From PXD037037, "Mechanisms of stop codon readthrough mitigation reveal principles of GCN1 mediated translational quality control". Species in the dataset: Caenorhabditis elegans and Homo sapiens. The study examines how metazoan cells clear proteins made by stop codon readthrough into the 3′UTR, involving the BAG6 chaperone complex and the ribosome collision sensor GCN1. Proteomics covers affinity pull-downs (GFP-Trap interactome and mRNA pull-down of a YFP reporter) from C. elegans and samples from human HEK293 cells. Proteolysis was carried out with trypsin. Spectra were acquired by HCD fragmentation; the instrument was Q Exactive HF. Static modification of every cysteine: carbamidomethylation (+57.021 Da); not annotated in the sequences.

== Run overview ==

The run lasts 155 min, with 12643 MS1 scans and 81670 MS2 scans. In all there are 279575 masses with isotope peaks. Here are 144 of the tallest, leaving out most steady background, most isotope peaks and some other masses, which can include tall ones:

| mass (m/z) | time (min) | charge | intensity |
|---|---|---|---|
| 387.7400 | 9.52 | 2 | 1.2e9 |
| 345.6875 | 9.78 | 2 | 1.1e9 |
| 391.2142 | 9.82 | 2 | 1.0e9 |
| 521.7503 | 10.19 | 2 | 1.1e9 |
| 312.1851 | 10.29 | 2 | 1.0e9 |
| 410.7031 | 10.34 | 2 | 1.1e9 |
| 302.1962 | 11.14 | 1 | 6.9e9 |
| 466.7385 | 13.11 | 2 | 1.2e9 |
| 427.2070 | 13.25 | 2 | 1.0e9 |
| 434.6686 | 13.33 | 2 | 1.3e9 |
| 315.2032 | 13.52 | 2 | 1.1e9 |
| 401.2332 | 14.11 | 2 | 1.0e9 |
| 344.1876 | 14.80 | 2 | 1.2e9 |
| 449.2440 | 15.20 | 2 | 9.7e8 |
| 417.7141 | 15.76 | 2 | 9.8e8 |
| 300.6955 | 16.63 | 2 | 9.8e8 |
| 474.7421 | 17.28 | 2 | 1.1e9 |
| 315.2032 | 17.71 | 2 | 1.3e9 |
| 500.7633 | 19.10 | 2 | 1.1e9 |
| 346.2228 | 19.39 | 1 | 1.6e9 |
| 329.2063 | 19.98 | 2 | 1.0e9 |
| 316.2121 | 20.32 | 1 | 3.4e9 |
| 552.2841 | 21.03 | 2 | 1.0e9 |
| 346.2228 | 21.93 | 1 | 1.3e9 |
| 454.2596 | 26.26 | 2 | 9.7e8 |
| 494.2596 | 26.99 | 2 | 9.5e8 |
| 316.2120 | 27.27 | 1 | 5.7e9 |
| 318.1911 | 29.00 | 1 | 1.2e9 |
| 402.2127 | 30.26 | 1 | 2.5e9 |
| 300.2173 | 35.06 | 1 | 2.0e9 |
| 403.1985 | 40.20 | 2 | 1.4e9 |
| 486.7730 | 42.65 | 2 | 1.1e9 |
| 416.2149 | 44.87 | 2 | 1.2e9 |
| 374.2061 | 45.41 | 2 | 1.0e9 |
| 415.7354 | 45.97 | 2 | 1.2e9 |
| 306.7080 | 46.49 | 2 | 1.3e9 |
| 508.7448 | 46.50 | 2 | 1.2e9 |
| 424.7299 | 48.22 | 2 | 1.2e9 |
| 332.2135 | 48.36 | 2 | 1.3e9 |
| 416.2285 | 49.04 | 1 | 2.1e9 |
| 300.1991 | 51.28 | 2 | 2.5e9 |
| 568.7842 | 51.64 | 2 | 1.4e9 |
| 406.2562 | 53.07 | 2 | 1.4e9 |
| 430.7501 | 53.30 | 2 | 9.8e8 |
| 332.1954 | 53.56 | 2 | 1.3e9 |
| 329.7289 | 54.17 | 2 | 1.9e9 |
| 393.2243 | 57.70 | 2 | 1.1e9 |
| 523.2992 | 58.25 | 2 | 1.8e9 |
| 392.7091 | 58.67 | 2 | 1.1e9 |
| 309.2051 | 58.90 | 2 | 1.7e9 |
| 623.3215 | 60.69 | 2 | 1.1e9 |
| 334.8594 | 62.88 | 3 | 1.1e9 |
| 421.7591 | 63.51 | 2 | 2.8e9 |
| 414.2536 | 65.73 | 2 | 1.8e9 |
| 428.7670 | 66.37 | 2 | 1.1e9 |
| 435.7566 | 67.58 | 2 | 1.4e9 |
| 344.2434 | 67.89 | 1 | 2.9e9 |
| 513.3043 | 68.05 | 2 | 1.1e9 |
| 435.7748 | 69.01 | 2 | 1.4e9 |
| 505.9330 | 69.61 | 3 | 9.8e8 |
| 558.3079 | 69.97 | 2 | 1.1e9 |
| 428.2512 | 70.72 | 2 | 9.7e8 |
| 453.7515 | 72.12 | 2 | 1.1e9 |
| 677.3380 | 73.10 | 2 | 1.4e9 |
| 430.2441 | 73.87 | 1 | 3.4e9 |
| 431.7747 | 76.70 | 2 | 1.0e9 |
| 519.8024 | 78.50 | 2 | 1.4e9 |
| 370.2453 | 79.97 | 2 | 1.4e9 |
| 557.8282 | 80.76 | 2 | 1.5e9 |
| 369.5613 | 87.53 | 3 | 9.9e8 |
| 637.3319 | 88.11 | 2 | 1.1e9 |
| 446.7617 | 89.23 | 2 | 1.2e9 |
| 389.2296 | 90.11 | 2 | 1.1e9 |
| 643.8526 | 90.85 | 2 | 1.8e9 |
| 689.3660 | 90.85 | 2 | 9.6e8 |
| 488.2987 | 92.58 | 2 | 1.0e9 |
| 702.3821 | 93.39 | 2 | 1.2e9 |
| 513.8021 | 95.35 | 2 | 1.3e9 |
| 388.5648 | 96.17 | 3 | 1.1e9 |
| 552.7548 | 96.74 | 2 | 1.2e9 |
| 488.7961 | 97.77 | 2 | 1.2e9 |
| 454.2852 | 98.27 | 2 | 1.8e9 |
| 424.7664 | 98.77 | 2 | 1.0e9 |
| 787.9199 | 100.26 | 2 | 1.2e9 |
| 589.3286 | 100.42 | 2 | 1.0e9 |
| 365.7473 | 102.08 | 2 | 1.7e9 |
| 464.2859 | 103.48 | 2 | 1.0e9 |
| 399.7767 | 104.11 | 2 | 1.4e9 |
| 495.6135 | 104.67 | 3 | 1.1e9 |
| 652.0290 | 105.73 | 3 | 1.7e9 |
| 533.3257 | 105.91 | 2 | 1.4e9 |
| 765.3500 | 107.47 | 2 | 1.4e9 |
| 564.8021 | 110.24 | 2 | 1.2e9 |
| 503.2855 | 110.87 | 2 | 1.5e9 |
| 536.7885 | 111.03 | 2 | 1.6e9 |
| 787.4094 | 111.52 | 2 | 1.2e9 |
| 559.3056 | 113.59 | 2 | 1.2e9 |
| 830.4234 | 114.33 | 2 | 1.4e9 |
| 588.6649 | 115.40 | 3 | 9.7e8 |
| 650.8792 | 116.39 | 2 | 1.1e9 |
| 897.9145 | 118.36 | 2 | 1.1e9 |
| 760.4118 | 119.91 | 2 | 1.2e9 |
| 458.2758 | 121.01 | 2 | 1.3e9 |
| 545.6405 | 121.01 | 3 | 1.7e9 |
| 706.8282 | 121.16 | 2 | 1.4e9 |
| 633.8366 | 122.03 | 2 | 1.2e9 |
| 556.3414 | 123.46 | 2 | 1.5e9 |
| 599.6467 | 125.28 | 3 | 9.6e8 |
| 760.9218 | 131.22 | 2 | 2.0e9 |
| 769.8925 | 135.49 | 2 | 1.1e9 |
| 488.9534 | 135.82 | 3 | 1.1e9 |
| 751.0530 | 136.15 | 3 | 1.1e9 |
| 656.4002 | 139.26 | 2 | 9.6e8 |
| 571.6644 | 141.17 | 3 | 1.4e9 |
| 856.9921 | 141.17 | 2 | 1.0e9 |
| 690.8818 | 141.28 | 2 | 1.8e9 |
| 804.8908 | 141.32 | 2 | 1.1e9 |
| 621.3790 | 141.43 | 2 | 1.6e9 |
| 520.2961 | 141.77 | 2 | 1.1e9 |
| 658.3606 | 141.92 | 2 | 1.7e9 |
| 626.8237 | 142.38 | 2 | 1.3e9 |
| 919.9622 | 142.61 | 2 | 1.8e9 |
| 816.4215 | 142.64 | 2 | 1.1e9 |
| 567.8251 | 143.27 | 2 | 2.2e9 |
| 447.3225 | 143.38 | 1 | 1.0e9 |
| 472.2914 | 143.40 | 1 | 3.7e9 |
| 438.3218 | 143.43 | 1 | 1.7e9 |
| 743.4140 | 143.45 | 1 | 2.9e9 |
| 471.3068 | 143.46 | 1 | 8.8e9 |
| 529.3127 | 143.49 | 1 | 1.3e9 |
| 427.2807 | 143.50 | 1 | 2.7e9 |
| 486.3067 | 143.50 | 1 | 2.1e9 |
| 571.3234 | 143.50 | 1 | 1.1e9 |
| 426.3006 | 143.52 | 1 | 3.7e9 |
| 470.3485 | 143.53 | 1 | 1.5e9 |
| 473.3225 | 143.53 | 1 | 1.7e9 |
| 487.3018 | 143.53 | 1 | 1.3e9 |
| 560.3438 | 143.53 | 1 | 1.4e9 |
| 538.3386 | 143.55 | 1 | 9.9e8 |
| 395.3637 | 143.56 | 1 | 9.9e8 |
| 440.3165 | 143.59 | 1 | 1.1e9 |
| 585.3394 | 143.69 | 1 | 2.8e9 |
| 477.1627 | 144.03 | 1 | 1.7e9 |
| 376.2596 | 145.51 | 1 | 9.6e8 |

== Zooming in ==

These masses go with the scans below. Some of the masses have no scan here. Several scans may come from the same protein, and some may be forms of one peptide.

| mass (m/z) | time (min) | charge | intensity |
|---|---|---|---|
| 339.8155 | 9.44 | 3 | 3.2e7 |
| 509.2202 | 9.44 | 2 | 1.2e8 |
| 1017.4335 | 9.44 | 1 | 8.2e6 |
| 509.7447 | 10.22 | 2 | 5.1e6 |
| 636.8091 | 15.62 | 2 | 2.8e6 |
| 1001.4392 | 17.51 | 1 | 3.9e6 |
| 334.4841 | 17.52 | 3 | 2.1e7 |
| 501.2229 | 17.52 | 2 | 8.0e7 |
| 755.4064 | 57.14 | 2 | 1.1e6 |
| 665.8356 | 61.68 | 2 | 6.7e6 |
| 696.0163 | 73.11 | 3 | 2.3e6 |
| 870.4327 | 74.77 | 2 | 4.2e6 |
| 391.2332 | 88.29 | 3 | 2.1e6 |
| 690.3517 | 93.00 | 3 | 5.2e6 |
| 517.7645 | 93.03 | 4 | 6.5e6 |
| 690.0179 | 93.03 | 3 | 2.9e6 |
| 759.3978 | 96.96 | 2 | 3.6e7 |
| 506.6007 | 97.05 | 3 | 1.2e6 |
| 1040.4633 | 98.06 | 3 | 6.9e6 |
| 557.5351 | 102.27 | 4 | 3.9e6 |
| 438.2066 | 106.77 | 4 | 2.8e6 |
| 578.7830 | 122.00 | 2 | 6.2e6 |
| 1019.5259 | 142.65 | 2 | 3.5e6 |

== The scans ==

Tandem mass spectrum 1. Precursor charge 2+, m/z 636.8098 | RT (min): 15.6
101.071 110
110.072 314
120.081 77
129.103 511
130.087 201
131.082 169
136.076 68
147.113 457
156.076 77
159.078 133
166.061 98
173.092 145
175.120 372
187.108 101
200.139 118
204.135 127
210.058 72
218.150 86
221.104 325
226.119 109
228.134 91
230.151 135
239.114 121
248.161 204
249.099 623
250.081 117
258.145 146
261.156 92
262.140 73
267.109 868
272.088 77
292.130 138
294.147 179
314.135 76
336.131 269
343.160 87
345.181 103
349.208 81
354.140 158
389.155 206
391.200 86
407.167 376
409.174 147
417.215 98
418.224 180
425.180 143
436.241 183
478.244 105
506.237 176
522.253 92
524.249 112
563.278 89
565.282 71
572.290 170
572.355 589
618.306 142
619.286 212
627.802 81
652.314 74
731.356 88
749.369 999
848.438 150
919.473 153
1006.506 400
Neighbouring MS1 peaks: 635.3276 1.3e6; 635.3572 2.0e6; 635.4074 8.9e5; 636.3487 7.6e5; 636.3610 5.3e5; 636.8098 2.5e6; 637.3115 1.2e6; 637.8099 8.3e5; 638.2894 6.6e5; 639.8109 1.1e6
Candidate peptides:
#1 EHSAVPSESTTK 99%
Protein: Translation initiation factor eIF2B subunit delta (eif-2bdelta, G5EFF9)
Annotation:
  749.369 y7
  267.109 b2
  249.099 b2-H2O
  129.103 y1-H2O
  147.113 y1
  1006.506 y10
  407.167 b4-H2O
  110.072 imm. H
  336.131 b3-H2O
  248.161 y2
  130.087 y1-NH3
  436.241 y4
  506.237 b5-H2O
  572.290 y11 2+
  131.082 internal-SA-CO
  354.140 b3
  919.473 y9
  848.438 y8
  258.145 internal-SAV
  425.180 b4
  230.151 y2-H2O
  159.078 internal-SA
  239.114 a2
  524.249 b5
  563.278 y11-H2O 2+
  731.356 y7-H2O
  627.802 p-H2O 2+
  349.208 y3
  314.135 internal-PSE
  652.314 y6
  565.282 y5

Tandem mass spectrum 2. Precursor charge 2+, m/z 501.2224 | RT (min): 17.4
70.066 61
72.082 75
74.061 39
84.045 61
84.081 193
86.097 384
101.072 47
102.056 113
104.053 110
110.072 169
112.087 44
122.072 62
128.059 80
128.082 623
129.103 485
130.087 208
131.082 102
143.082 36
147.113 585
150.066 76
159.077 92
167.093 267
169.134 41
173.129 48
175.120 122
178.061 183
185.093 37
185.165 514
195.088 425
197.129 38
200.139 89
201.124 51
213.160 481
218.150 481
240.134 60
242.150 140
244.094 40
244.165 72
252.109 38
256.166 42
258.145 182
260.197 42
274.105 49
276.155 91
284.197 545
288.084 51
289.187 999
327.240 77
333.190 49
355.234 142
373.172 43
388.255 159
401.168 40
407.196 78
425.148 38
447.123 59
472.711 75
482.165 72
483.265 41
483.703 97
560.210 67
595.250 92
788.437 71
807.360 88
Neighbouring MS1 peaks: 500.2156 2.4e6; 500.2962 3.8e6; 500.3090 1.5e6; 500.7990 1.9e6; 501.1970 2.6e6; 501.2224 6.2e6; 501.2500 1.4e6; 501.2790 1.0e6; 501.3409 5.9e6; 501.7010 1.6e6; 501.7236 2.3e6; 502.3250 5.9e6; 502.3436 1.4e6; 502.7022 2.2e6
Candidate peptides:
#1 GHGDDIMEK 99%
Protein: Cytochrome c oxidase subunit 5A, mitochondrial (cox-5A, P55954)
Annotation:
  147.113 y1
  129.103 y1-H2O
  195.088 b2
  86.097 imm. L/I
  167.093 a2
  130.087 y1-NH3
  84.081 imm. K-NH3
  258.145 y2-H2O
  110.072 imm. H
  102.056 imm. E
  104.053 imm. M
  595.250 b6
  276.155 y2
  807.360 y7
  407.196 y3
  472.711 y8 2+
  482.165 b5
  84.045 imm. E-H2O
  288.084 internal-GDD
  401.168 internal-GDDI
  252.109 b3

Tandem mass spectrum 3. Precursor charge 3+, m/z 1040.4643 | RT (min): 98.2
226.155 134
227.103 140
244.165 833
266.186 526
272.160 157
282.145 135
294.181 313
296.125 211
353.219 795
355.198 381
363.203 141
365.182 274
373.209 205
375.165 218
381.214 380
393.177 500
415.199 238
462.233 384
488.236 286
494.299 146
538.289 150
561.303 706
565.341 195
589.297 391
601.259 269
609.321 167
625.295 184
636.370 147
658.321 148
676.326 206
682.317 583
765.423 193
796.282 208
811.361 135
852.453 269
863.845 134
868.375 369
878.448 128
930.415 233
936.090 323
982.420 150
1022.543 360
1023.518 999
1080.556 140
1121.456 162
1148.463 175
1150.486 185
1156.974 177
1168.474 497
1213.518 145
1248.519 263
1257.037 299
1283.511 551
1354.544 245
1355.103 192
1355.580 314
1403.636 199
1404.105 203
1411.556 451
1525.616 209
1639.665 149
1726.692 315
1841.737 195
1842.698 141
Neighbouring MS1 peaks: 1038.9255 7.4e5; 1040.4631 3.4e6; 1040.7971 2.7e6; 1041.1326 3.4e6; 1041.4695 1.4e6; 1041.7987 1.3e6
Candidate peptides:
#1 EPSPPVSLAATDLDSNNGADEGNGEGHDEPK 99%
Protein: ANK_REP_REGION domain-containing protein (CELE_R31.2, Q22015)
Annotation:
  244.165 y2
  682.317 y6
  1283.511 y12
  393.177 b4-H2O
  1168.474 y11
  1411.556 y14
  589.297 b6-H2O
  355.198 y3-H2O
  381.214 internal-SPPV
  868.375 y8
  936.090 y28 3+
  1726.692 y17
  294.181 internal-PPV
  1257.037 y25 2+
  488.236 y4
  1248.519 y25-NH3 2+
  1354.544 y13
  296.125 b3-H2O
  1525.616 y15
  676.326 b7-H2O
  373.209 y3
  1403.636 y28 2+
  1841.737 y18
  1355.103 y27 2+
  1150.486 y11-H2O
  625.295 y5
  1156.974 y23 2+
  1148.463 y23-NH3 2+
  1121.456 y22 2+
  272.160 internal-SLA
  982.420 y9
  1639.665 y16
  494.299 internal-PPVSL
  1213.518 y24 2+
  227.103 b2
  282.145 internal-PSP
  811.361 y7
  863.845 y17 2+
  226.155 y2-H2O
  878.448 b9

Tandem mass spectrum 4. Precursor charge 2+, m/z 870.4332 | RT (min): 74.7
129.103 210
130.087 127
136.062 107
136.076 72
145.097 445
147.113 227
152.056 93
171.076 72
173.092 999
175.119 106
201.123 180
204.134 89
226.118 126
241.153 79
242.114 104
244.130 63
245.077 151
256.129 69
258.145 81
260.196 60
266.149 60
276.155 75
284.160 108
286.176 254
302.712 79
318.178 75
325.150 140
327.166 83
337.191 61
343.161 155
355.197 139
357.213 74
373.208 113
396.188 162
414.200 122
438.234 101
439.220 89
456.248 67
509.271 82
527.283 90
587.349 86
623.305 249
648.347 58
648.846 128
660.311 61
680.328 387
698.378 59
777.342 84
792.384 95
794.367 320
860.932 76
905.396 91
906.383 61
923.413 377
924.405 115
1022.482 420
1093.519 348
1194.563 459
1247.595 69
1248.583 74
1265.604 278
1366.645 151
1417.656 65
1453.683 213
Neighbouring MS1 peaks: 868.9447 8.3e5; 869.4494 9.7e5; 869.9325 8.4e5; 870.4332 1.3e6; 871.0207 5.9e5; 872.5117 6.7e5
Candidate peptides:
#1 TALSTATAVENGPSYEK at M+1 99%
Protein: Transmembrane protein (CELE_T23G11.1, Q9XVI1)
Annotation:
  173.092 b2
  1194.563 y11
  145.097 a2
  1022.482 y9
  680.328 y6
  923.413 y8
  1093.519 y10
  794.367 y7
  1265.604 y12
  286.176 b3
  623.305 y5
  147.113 y1
  1453.683 y14
  129.103 y1-H2O
  201.123 internal-LS
  343.161 internal-VEN
  1366.645 y13
  325.150 internal-VEN-H2O
  355.197 b4-H2O
  130.087 y1-NH3
  226.118 internal-ATA-H2O
  414.200 internal-AVEN
  373.208 b4
  242.114 internal-GPS
  905.396 y8-H2O
  527.283 b6-H2O
  439.220 y3
  777.342 y7-NH3
  258.145 y2-H2O
  860.932 p-H2O 2+
  276.155 y2
  1248.583 y12-NH3
  136.076 imm. Y
  1247.595 y12-H2O
  456.248 b5-H2O
  244.130 internal-ATA
  906.383 y8-NH3

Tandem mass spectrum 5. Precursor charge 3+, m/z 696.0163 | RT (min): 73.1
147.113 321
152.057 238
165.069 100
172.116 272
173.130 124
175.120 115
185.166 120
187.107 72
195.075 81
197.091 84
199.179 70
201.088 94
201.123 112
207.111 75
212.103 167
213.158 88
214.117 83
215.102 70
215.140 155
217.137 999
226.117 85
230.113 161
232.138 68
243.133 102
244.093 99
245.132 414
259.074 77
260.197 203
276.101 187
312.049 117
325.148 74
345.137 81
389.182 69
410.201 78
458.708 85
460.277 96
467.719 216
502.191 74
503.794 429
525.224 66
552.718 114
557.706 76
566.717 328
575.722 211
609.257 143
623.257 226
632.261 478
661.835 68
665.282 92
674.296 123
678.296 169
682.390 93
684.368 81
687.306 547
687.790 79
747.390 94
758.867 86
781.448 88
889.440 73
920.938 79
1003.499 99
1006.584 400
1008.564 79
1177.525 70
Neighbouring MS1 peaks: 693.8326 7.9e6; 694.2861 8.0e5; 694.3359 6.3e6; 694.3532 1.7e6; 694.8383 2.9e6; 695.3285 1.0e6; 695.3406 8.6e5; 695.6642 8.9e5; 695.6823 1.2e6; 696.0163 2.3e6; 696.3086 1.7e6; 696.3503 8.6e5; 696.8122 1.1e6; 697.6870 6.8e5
Candidate peptides:
#1 MILEQM[Oxidation]SNDPGAVREHLK at M+2 85%
Protein: Stress-induced-phosphoprotein 1 (sti-1, O16259)
Annotation:
  217.137 a2
  503.794 y9 2+
  245.132 b2
  1006.584 y9
  147.113 y1
  260.197 y2
  226.117 internal-PGA

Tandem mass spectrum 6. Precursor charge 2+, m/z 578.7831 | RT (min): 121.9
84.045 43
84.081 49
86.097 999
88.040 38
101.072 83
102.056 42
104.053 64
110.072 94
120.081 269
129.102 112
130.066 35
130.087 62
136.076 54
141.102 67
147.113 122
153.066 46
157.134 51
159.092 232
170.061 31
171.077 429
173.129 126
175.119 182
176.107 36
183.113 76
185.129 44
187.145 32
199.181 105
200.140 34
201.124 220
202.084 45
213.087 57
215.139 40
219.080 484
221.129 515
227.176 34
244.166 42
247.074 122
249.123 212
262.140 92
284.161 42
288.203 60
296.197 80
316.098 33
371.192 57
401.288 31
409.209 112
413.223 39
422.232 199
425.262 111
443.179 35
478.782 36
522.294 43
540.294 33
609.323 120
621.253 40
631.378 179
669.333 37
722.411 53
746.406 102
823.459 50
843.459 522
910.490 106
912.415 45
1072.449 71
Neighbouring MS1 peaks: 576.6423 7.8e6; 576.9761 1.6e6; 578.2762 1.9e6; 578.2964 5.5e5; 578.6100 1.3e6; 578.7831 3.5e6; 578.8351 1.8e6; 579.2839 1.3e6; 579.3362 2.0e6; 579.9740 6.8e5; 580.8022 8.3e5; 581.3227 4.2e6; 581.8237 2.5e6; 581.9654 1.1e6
Candidate peptides:
#1 DMSTISLFDK 99%
Protein: Chloride channel protein CLC-d (CELE_F28B3.10, Q95R11)
Annotation:
  86.097 imm. L/I
  219.080 a2
  120.081 imm. F
  147.113 y1
  247.074 b2
  609.323 y5
  409.209 y3
  129.102 y1-H2O
  910.490 y8
  262.140 y2
  104.053 imm. M
  130.087 y1-NH3
  722.411 y6
  823.459 y7
  84.081 imm. K-NH3
  522.294 y4
  88.040 a1
  316.098 b3-H2O
Probably co-isolated: TFLIWCNEEDHLR/3 at m/z 578.28, with y1 175.119, b2 249.123, y2 288.203, y3 425.262, y5 669.333, y7 912.415, y8 1072.449

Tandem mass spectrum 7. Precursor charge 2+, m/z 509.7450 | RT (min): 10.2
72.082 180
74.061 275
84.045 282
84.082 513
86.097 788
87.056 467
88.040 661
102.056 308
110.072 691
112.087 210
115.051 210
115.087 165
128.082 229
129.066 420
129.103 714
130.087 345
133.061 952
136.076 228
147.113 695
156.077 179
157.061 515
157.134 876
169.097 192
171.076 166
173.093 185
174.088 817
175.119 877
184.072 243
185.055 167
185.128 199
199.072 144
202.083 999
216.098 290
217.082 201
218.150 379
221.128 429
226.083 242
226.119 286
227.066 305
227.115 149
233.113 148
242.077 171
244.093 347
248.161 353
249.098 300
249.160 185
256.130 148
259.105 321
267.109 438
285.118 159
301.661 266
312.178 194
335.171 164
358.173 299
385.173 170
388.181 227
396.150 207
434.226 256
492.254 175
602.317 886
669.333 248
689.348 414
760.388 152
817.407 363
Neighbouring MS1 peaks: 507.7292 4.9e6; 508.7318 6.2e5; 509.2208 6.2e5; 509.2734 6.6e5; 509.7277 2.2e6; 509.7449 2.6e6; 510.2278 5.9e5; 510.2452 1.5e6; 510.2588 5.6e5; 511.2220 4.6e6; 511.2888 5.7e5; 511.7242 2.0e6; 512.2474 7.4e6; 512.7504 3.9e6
Candidate peptides:
#1 NSGASPASEAK 99%
Protein: GDP-fucose transporter (nstp-10, Q968A5)
Annotation:
  202.083 b2
  602.317 y6
  174.088 a2
  129.103 y1-H2O
  147.113 y1
  84.082 imm. K-NH3
  87.056 a1
  689.348 y7
  218.150 y2
  817.407 y9
  130.087 y1-NH3
  259.105 b3
  102.056 imm. E
  216.098 internal-SGA
  84.045 imm. E-H2O
  301.661 y6 2+
  434.226 y4
  184.072 b2-H2O
  242.077 b3-NH3
  385.173 internal-PASE
  185.055 b2-NH3
  760.388 y8
  256.130 internal-ASP

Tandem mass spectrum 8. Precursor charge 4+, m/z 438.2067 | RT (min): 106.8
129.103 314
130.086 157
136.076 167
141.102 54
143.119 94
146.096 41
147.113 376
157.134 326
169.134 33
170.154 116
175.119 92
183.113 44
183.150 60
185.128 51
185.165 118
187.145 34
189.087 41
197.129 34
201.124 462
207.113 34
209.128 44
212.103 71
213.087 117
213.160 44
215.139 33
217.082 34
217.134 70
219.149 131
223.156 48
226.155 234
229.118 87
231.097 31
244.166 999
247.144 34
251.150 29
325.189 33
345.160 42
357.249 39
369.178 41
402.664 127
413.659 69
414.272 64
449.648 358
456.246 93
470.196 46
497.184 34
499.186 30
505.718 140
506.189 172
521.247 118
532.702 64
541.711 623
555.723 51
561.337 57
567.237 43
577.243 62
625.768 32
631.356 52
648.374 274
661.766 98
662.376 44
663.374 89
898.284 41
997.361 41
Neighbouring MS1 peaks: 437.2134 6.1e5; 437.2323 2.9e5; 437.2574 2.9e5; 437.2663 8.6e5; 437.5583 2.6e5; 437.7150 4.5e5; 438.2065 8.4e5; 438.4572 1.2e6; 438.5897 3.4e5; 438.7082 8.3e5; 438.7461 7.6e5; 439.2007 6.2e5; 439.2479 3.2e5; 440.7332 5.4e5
Candidate peptides:
#1 ALSELHDYDVIPDPK + a potassium ion in place of a proton (+37.956 Da) (site open) 90%
Protein: Cytochrome c oxidase subunit 5A, mitochondrial (cox-5A, P55954)
Annotation:
  244.166 y2
  541.711 b9 2+
  147.113 y1
  157.134 a2
  129.103 y1-H2O
  226.155 y2-H2O
  136.076 imm. Y
  130.086 y1-NH3
  456.246 y4
  185.128 b2

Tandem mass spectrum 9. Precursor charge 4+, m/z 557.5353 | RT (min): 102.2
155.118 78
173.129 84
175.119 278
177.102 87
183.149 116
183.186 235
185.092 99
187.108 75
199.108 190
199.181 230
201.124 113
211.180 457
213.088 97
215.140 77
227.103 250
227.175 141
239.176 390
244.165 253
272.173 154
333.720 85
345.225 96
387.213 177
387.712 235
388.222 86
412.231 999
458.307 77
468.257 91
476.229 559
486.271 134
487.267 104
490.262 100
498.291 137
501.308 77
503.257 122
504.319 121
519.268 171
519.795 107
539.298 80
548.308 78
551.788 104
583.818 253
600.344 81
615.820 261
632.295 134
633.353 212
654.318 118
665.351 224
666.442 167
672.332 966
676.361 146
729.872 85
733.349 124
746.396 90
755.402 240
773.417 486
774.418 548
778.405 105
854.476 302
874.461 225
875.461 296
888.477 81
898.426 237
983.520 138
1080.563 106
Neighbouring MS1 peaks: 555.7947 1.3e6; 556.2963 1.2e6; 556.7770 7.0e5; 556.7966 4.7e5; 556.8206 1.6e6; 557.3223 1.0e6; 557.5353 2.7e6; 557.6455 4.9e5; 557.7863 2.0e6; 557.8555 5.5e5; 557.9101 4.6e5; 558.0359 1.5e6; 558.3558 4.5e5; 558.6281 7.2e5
Candidate peptides:
#1 ERSLADPEVQEILRDPGM[Oxidation]R 99%
Protein: Stress-induced-phosphoprotein 1 (sti-1, O16259)
Annotation:
  412.231 y4-CH4SO
  672.332 b6
  476.229 y4
  175.119 y1
  615.820 y10 2+
  583.818 y10-CH4SO 2+
  898.426 b8
  665.351 y11 2+
  633.353 y11-CH4SO 2+
  519.268 y13 3+
  486.271 b4
  654.318 b6-H2O
  778.405 y13 2+
  487.267 y8 2+
  551.788 y9 2+
  468.257 b4-H2O
  746.396 y13-CH4SO 2+
  729.872 y12 2+
  539.298 b5-H2O

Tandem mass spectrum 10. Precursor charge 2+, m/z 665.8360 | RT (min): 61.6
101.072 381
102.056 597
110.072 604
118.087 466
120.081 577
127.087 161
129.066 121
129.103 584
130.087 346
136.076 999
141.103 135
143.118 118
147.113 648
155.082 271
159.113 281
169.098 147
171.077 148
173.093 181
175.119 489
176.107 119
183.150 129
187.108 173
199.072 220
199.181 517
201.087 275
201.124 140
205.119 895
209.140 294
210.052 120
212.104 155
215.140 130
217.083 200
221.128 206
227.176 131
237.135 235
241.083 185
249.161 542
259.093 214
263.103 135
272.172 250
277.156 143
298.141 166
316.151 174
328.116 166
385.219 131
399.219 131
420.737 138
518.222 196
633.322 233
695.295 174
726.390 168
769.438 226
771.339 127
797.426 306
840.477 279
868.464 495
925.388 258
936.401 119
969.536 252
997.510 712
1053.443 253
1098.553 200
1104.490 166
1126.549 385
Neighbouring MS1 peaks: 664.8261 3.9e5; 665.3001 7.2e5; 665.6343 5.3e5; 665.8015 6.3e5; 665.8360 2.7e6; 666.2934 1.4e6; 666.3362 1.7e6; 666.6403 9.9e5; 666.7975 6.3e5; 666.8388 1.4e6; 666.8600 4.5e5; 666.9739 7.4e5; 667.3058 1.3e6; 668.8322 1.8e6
Candidate peptides:
#1 LLGRDGNAAEESV 99%
Protein: GDP-fucose transporter (nstp-10, Q968A5)
Annotation:
  205.119 y2
  997.510 b10
  102.056 imm. E
  199.181 a2
  868.464 b9
  118.087 y1
  1126.549 b11
  797.426 b8
  769.438 a8
  1098.553 a11
  316.151 y3-H2O
  187.108 y2-H2O
  726.390 b7
  1104.490 y11
  227.176 b2
  399.219 b8 2+

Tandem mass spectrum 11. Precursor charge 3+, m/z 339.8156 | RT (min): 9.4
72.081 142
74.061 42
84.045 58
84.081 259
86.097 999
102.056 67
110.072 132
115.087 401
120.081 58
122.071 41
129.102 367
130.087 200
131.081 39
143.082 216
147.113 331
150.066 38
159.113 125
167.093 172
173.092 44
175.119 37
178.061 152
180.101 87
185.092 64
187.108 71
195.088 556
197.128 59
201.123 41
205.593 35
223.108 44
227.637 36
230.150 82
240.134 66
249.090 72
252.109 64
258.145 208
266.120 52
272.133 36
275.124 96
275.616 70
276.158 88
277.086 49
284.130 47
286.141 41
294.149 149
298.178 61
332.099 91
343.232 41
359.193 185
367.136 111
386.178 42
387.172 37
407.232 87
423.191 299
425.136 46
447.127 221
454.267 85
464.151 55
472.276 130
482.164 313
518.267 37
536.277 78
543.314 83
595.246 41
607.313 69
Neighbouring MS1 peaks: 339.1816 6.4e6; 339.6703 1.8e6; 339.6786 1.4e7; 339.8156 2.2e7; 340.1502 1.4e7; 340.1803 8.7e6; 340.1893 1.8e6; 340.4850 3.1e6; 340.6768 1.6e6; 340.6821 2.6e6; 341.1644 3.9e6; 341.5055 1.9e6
Relative to scan 2, this peptide measures about 15.99 Da heavier. Recurring here: scan 2's b2, b3, b5, b6, y1 and y2. Shifted by that mass: scan 2's y3 to 423.191.
Candidate peptides:
#1 GHGDDIM[Oxidation]EK 99%
Protein: Cytochrome c oxidase subunit 5A, mitochondrial (cox-5A, P55954)
Annotation:
  86.097 imm. L/I
  195.088 b2
  129.102 y1-H2O
  147.113 y1
  482.164 b5
  423.191 y3
  84.081 imm. K-NH3
  258.145 y2-H2O
  130.087 y1-NH3
  359.193 y3-CH4SO
  167.093 a2
  110.072 imm. H
  472.276 y4-CH4SO
  367.136 b4
  275.124 y7 3+
  276.158 y2
  536.277 y4
  249.090 internal-M[Oxidation]E-CO
  102.056 imm. E
  252.109 b3
  84.045 imm. E-H2O
  464.151 b5-H2O
  277.086 internal-M[Oxidation]E
  74.061 y1 2+
  595.246 b6
  518.267 y4-H2O

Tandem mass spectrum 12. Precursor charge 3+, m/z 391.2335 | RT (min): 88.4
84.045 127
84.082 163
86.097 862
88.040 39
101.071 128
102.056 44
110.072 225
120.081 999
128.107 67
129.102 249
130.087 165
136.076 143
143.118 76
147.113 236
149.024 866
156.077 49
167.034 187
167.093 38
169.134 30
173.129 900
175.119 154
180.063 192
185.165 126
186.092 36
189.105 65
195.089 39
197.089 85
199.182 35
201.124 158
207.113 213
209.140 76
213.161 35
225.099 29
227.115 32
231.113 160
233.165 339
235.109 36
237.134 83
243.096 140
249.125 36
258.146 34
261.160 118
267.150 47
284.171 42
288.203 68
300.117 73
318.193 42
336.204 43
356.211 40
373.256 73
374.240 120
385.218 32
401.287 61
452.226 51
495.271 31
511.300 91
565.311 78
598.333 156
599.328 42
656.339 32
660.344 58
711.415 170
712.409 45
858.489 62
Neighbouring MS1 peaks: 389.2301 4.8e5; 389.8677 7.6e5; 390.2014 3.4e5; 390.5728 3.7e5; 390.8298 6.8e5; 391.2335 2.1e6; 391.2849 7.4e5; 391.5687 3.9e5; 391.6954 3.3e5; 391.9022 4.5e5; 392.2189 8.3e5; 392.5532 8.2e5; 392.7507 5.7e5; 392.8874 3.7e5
Candidate peptides:
#1 TVLFLSHGGLK 99%
Protein: glucuronosyltransferase (ugt-63, Q9GZD1)
Annotation:
  120.081 imm. F
  173.129 a2
  86.097 imm. L/I
  233.165 internal-LF-CO
  129.102 y1-H2O
  147.113 y1
  110.072 imm. H
  711.415 y7
  130.087 y1-NH3
  84.082 imm. K-NH3
  201.124 b2
  598.333 y6
  185.165 internal-VL-CO
  374.240 y4
  261.160 internal-LF
  511.300 y5
  858.489 y8
  356.211 y7 2+
  195.089 internal-HG
  167.093 internal-HG-CO
  213.161 internal-VL
  225.099 internal-SH

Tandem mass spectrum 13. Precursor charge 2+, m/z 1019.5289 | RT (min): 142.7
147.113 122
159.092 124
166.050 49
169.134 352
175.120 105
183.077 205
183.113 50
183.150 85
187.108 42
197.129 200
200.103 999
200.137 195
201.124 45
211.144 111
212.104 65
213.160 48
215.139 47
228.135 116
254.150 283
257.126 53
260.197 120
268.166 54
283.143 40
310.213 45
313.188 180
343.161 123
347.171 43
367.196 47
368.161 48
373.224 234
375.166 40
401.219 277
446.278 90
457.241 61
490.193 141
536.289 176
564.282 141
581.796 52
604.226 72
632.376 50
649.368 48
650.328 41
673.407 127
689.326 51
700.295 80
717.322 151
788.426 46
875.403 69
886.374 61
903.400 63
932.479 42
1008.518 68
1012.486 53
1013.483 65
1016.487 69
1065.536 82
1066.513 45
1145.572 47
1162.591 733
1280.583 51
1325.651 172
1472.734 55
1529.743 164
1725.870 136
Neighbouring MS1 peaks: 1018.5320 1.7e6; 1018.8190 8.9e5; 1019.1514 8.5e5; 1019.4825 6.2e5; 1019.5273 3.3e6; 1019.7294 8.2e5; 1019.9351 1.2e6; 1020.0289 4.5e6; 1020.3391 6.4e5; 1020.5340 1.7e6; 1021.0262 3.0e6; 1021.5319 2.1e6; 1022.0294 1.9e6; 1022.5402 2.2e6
Candidate peptides:
#1 AQLPVGFYPGGYDNLWLK 99%
Protein: Uncharacterized protein F52C9.3 (F52C9.3, Q10123)
Annotation:
  200.103 b2
  1162.591 y10
  169.134 internal-PV-CO
  254.150 internal-PVG
  401.219 internal-PVGF
  183.077 b2-NH3
  197.129 internal-PV
  313.188 b3
  1325.651 y11
  1529.743 y13
  490.193 internal-PGGYD
  564.282 internal-PVGFY
  1725.870 y15
  673.407 y5
  159.092 imm. W
  343.161 internal-DNL
  147.113 y1
  260.197 y2
  228.135 internal-NL
  211.144 internal-LP
  446.278 y3
  183.150 internal-LP-CO
  1065.536 y9
  1008.518 y8
  212.104 internal-PGG
  1472.734 y12
  581.796 y10 2+
  368.161 internal-GFY
  1145.572 y10-NH3
  788.426 y6
  310.213 internal-LPV
  375.166 internal-YPGG

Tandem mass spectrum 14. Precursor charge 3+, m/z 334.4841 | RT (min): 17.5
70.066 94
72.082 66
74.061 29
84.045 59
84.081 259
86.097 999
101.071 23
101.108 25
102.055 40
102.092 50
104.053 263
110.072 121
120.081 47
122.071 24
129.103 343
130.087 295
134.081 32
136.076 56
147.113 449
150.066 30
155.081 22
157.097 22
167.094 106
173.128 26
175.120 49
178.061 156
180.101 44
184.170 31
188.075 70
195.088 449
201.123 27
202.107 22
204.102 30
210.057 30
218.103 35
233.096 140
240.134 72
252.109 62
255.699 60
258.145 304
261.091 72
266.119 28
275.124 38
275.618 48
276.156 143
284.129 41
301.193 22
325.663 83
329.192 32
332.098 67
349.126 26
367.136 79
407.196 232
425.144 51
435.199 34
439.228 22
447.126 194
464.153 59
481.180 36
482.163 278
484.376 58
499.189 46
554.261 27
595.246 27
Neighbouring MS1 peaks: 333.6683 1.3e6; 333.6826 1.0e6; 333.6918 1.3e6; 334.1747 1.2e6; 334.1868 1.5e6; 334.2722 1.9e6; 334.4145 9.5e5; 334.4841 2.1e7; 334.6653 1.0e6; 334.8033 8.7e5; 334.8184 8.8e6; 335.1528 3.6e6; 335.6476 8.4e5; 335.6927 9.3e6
Same neutral mass as scan 2, in a different charge state and at about the same time. Shared peaks include scan 2's b2, b3, b5, b6, y1, y2 and y3.
Candidate peptides:
#1 GHGDDIMEK 99%
Protein: Cytochrome c oxidase subunit 5A, mitochondrial (cox-5A, P55954)
Annotation:
  86.097 imm. L/I
  195.088 b2
  147.113 y1
  129.103 y1-H2O
  258.145 y2-H2O
  130.087 y1-NH3
  482.163 b5
  104.053 imm. M
  84.081 imm. K-NH3
  407.196 y3
  276.156 y2
  233.096 internal-ME-CO
  110.072 imm. H
  167.094 a2
  367.136 b4
  261.091 internal-ME
  252.109 b3
  464.153 b5-H2O
  84.045 imm. E-H2O
  425.144 internal-HGDD
  102.055 imm. E
  204.102 y3 2+
  74.061 y1 2+
  595.246 b6
  349.126 b4-H2O
  101.108 imm. K

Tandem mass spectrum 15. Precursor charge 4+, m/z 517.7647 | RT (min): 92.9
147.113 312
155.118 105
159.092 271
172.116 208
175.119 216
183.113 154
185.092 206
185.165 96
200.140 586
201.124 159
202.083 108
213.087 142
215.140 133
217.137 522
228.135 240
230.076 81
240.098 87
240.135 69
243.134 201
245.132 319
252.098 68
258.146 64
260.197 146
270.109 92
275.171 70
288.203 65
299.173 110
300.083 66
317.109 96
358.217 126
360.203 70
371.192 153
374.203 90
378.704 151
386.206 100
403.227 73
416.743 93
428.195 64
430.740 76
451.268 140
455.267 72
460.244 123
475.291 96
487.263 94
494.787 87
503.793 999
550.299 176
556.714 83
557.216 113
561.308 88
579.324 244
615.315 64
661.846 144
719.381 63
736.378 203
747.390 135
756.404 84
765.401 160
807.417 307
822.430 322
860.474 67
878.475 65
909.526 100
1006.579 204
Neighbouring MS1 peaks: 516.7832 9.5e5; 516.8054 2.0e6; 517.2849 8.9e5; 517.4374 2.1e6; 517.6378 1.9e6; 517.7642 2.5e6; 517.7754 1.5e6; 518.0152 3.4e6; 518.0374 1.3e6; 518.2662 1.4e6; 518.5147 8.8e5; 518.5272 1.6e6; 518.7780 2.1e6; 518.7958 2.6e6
Candidate peptides:
#1 MILEQMSNDPGAVREHLK 99%
Protein: Stress-induced-phosphoprotein 1 (sti-1, O16259)
Annotation:
  503.793 y9 2+
  217.137 a2
  245.132 b2
  147.113 y1
  228.135 internal-GAV
  1006.579 y9
  371.192 internal-LEQ
  260.197 y2
  661.846 y12 2+
  358.217 b3
  909.526 y8
  317.109 internal-SND
  487.263 b4
  561.308 y10 2+
  494.787 y9-H2O 2+
  455.267 y8 2+
  615.315 b5
Probably co-isolated: DPGWQYLR/2 at m/z 517.76, with y1 175.119, b2 213.087, b3 270.109, y2 288.203, y3 451.268, y4 579.324, y5 765.401, y6 822.430

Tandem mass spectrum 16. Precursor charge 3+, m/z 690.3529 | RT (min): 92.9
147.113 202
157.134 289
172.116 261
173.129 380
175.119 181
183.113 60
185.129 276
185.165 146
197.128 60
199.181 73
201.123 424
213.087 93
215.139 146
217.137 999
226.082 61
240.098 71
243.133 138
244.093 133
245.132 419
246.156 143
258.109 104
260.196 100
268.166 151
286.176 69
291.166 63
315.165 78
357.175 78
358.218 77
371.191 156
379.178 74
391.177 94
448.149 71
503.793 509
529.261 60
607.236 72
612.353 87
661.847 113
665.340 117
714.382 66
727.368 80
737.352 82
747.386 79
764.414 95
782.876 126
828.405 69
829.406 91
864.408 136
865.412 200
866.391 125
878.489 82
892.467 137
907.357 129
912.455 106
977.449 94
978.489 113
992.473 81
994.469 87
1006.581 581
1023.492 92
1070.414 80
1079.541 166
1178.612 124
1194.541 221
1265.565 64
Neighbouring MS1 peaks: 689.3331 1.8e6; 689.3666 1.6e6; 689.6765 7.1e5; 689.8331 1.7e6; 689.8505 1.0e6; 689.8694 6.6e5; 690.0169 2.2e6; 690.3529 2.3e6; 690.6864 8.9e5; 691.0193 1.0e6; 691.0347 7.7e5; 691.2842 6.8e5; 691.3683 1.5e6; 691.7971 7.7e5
Candidate peptides:
#1 MILEQMSNDPGAVREHLK at M+1 90%
Protein: Stress-induced-phosphoprotein 1 (sti-1, O16259)
Annotation:
  217.137 a2
  1006.581 y9
  503.793 y9 2+
  245.132 b2
  147.113 y1
  371.191 internal-LEQ
  782.876 y14-NH3 2+
  661.847 y12 2+
  912.455 y16 2+
  260.196 y2
  727.368 y13 2+
  358.218 b3
  448.149 internal-MSND

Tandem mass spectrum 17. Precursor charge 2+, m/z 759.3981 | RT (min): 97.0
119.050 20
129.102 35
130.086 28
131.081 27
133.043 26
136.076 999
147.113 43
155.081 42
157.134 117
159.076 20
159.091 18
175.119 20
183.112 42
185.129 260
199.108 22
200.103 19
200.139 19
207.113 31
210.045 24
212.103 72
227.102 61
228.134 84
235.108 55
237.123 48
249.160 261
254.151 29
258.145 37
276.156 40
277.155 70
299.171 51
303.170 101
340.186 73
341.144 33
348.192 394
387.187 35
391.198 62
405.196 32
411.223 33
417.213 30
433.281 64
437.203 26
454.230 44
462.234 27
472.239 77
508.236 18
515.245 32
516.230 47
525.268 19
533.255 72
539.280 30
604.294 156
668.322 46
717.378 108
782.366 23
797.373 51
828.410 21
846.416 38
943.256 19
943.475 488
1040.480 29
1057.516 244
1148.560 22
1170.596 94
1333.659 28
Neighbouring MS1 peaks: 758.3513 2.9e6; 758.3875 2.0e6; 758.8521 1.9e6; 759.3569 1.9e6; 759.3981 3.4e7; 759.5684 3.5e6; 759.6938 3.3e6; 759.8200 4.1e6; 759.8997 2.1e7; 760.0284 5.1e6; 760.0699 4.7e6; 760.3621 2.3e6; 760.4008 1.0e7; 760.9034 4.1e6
Candidate peptides:
#1 LAYINPELAQEEK 99%
Protein: Stress-induced-phosphoprotein 1 (sti-1, O16259)
Annotation:
  136.076 imm. Y
  943.475 y8
  348.192 b3
  249.160 internal-YI-CO
  185.129 b2
  1057.516 y9
  604.294 y5
  157.134 a2
  717.378 y6
  1170.596 y10
  228.134 internal-IN
  472.239 y8 2+
  340.186 internal-PEL
  533.255 y4
  212.103 internal-NP
  277.155 internal-YI
  391.198 internal-YIN
  227.102 internal-PE
  235.108 internal-AY
  516.230 y4-NH3
  668.322 internal-PELAQE
  454.230 internal-INPE
  147.113 y1
  276.156 y2
  846.416 y7
  258.145 y2-H2O
  387.187 y3-H2O
  129.102 y1-H2O
  411.223 internal-PELA
  341.144 internal-NPE
  405.196 y3
  515.245 y4-H2O
  207.113 internal-AY-CO
  539.280 internal-PELAQ
  1040.480 y9-NH3
  1333.659 y11
  130.086 y1-NH3
  462.234 internal-AYIN
  199.108 internal-PE-CO
  828.410 y7-H2O
  200.103 internal-AQ
  200.139 internal-IN-CO

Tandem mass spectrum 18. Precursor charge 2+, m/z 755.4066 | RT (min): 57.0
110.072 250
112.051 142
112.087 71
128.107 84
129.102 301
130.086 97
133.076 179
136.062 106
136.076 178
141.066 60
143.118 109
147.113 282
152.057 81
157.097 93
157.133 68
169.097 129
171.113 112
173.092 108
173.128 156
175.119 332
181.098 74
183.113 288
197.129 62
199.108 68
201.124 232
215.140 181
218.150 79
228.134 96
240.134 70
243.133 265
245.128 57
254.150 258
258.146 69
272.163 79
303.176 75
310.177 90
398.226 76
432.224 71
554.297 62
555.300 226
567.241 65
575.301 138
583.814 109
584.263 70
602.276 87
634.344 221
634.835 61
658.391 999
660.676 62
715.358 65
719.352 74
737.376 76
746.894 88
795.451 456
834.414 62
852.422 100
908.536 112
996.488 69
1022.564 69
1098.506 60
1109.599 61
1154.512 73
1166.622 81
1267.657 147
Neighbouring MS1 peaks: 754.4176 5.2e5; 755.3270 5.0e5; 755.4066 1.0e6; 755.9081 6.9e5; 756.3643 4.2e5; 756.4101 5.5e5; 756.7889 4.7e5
Candidate peptides:
#1 LETGSNIHPTATIR 99%
Protein: Mannose-1-phosphate guanylyltransferase catalytic subunit beta (tag-335, A3QMC8)
Annotation:
  658.391 y6
  795.451 y7
  175.119 y1
  243.133 b2
  110.072 imm. H
  555.300 y10 2+
  634.344 y12 2+
  215.140 a2
  1267.657 y12
  575.301 y11-NH3 2+
  171.113 internal-PT-CO
  908.536 y8
  583.814 y11 2+
  173.092 internal-TA
  852.422 b8
  228.134 internal-NI
  746.894 p-NH3 2+
  602.276 b6
  1166.622 y11
  398.226 y7 2+
  181.098 internal-PT-H2O
  112.087 imm. R-NH3
  584.263 b6-H2O
  1022.564 y9
  199.108 internal-PT
  715.358 b7
  834.414 b8-H2O
  1109.599 y10

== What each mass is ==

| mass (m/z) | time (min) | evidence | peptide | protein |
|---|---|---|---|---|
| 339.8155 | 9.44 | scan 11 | GHGDDIM[Oxidation]EK | cox-5A |
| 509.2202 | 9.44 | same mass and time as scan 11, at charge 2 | GHGDDIM[Oxidation]EK | cox-5A |
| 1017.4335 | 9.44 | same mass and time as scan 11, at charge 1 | GHGDDIM[Oxidation]EK | cox-5A |
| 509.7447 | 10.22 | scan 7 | NSGASPASEAK | nstp-10 |
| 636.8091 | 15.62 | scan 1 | EHSAVPSESTTK | eif-2bdelta |
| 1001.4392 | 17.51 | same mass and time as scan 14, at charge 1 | GHGDDIMEK | cox-5A |
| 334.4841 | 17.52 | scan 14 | GHGDDIMEK | cox-5A |
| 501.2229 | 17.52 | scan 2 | GHGDDIMEK | cox-5A |
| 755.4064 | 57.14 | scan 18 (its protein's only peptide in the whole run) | LETGSNIHPTATIR | tag-335 (rests on one peptide) |
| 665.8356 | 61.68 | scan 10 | LLGRDGNAAEESV | nstp-10 |
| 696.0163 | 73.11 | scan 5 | MILEQM[Oxidation]SNDPGAVREHLK at M+2 | sti-1 |
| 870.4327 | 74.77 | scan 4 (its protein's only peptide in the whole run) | TALSTATAVENGPSYEK at M+1 | Transmembrane protein (Q9XVI1) (rests on one peptide) |
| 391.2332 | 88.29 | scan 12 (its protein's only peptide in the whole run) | TVLFLSHGGLK | ugt-63 (rests on one peptide) |
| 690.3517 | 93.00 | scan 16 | MILEQMSNDPGAVREHLK at M+1 | sti-1 |
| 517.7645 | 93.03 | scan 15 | MILEQMSNDPGAVREHLK | sti-1 |
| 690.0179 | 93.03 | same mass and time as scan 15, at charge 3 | MILEQMSNDPGAVREHLK | sti-1 |
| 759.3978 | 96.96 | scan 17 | LAYINPELAQEEK | sti-1 |
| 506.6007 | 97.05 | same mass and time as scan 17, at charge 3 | LAYINPELAQEEK | sti-1 |
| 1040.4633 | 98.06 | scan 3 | EPSPPVSLAATDLDSNNGADEGNGEGHDEPK | ANK_REP_REGION domain-containing protein (Q22015) |
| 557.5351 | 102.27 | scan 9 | ERSLADPEVQEILRDPGM[Oxidation]R | sti-1 |
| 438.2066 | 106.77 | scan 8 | ALSELHDYDVIPDPK with a potassium ion in place of a proton (+37.956 Da); the site is not settled | cox-5A |
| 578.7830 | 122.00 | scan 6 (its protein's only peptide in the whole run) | DMSTISLFDK | Chloride channel protein CLC-d (Q95R11) (rests on one peptide) |
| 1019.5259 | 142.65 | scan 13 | AQLPVGFYPGGYDNLWLK | F52C9.3 |

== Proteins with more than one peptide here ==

- Scans 2, 8, 11 and 14: 2 peptides of Cytochrome c oxidase subunit 5A, mitochondrial (cox-5A, P55954). These scans cover residues 30-38 and 65-79 of its 174 residues.
- Scans 5, 9, 15, 16 and 17: 3 peptides of Stress-induced-phosphoprotein 1 (sti-1, O16259). These scans cover residues 132-144 and 264-300 of its 320 residues.
- Scans 7 and 10: 2 peptides of GDP-fucose transporter (nstp-10, Q968A5). These scans cover residues 335-345 and 351-363 of its 363 residues.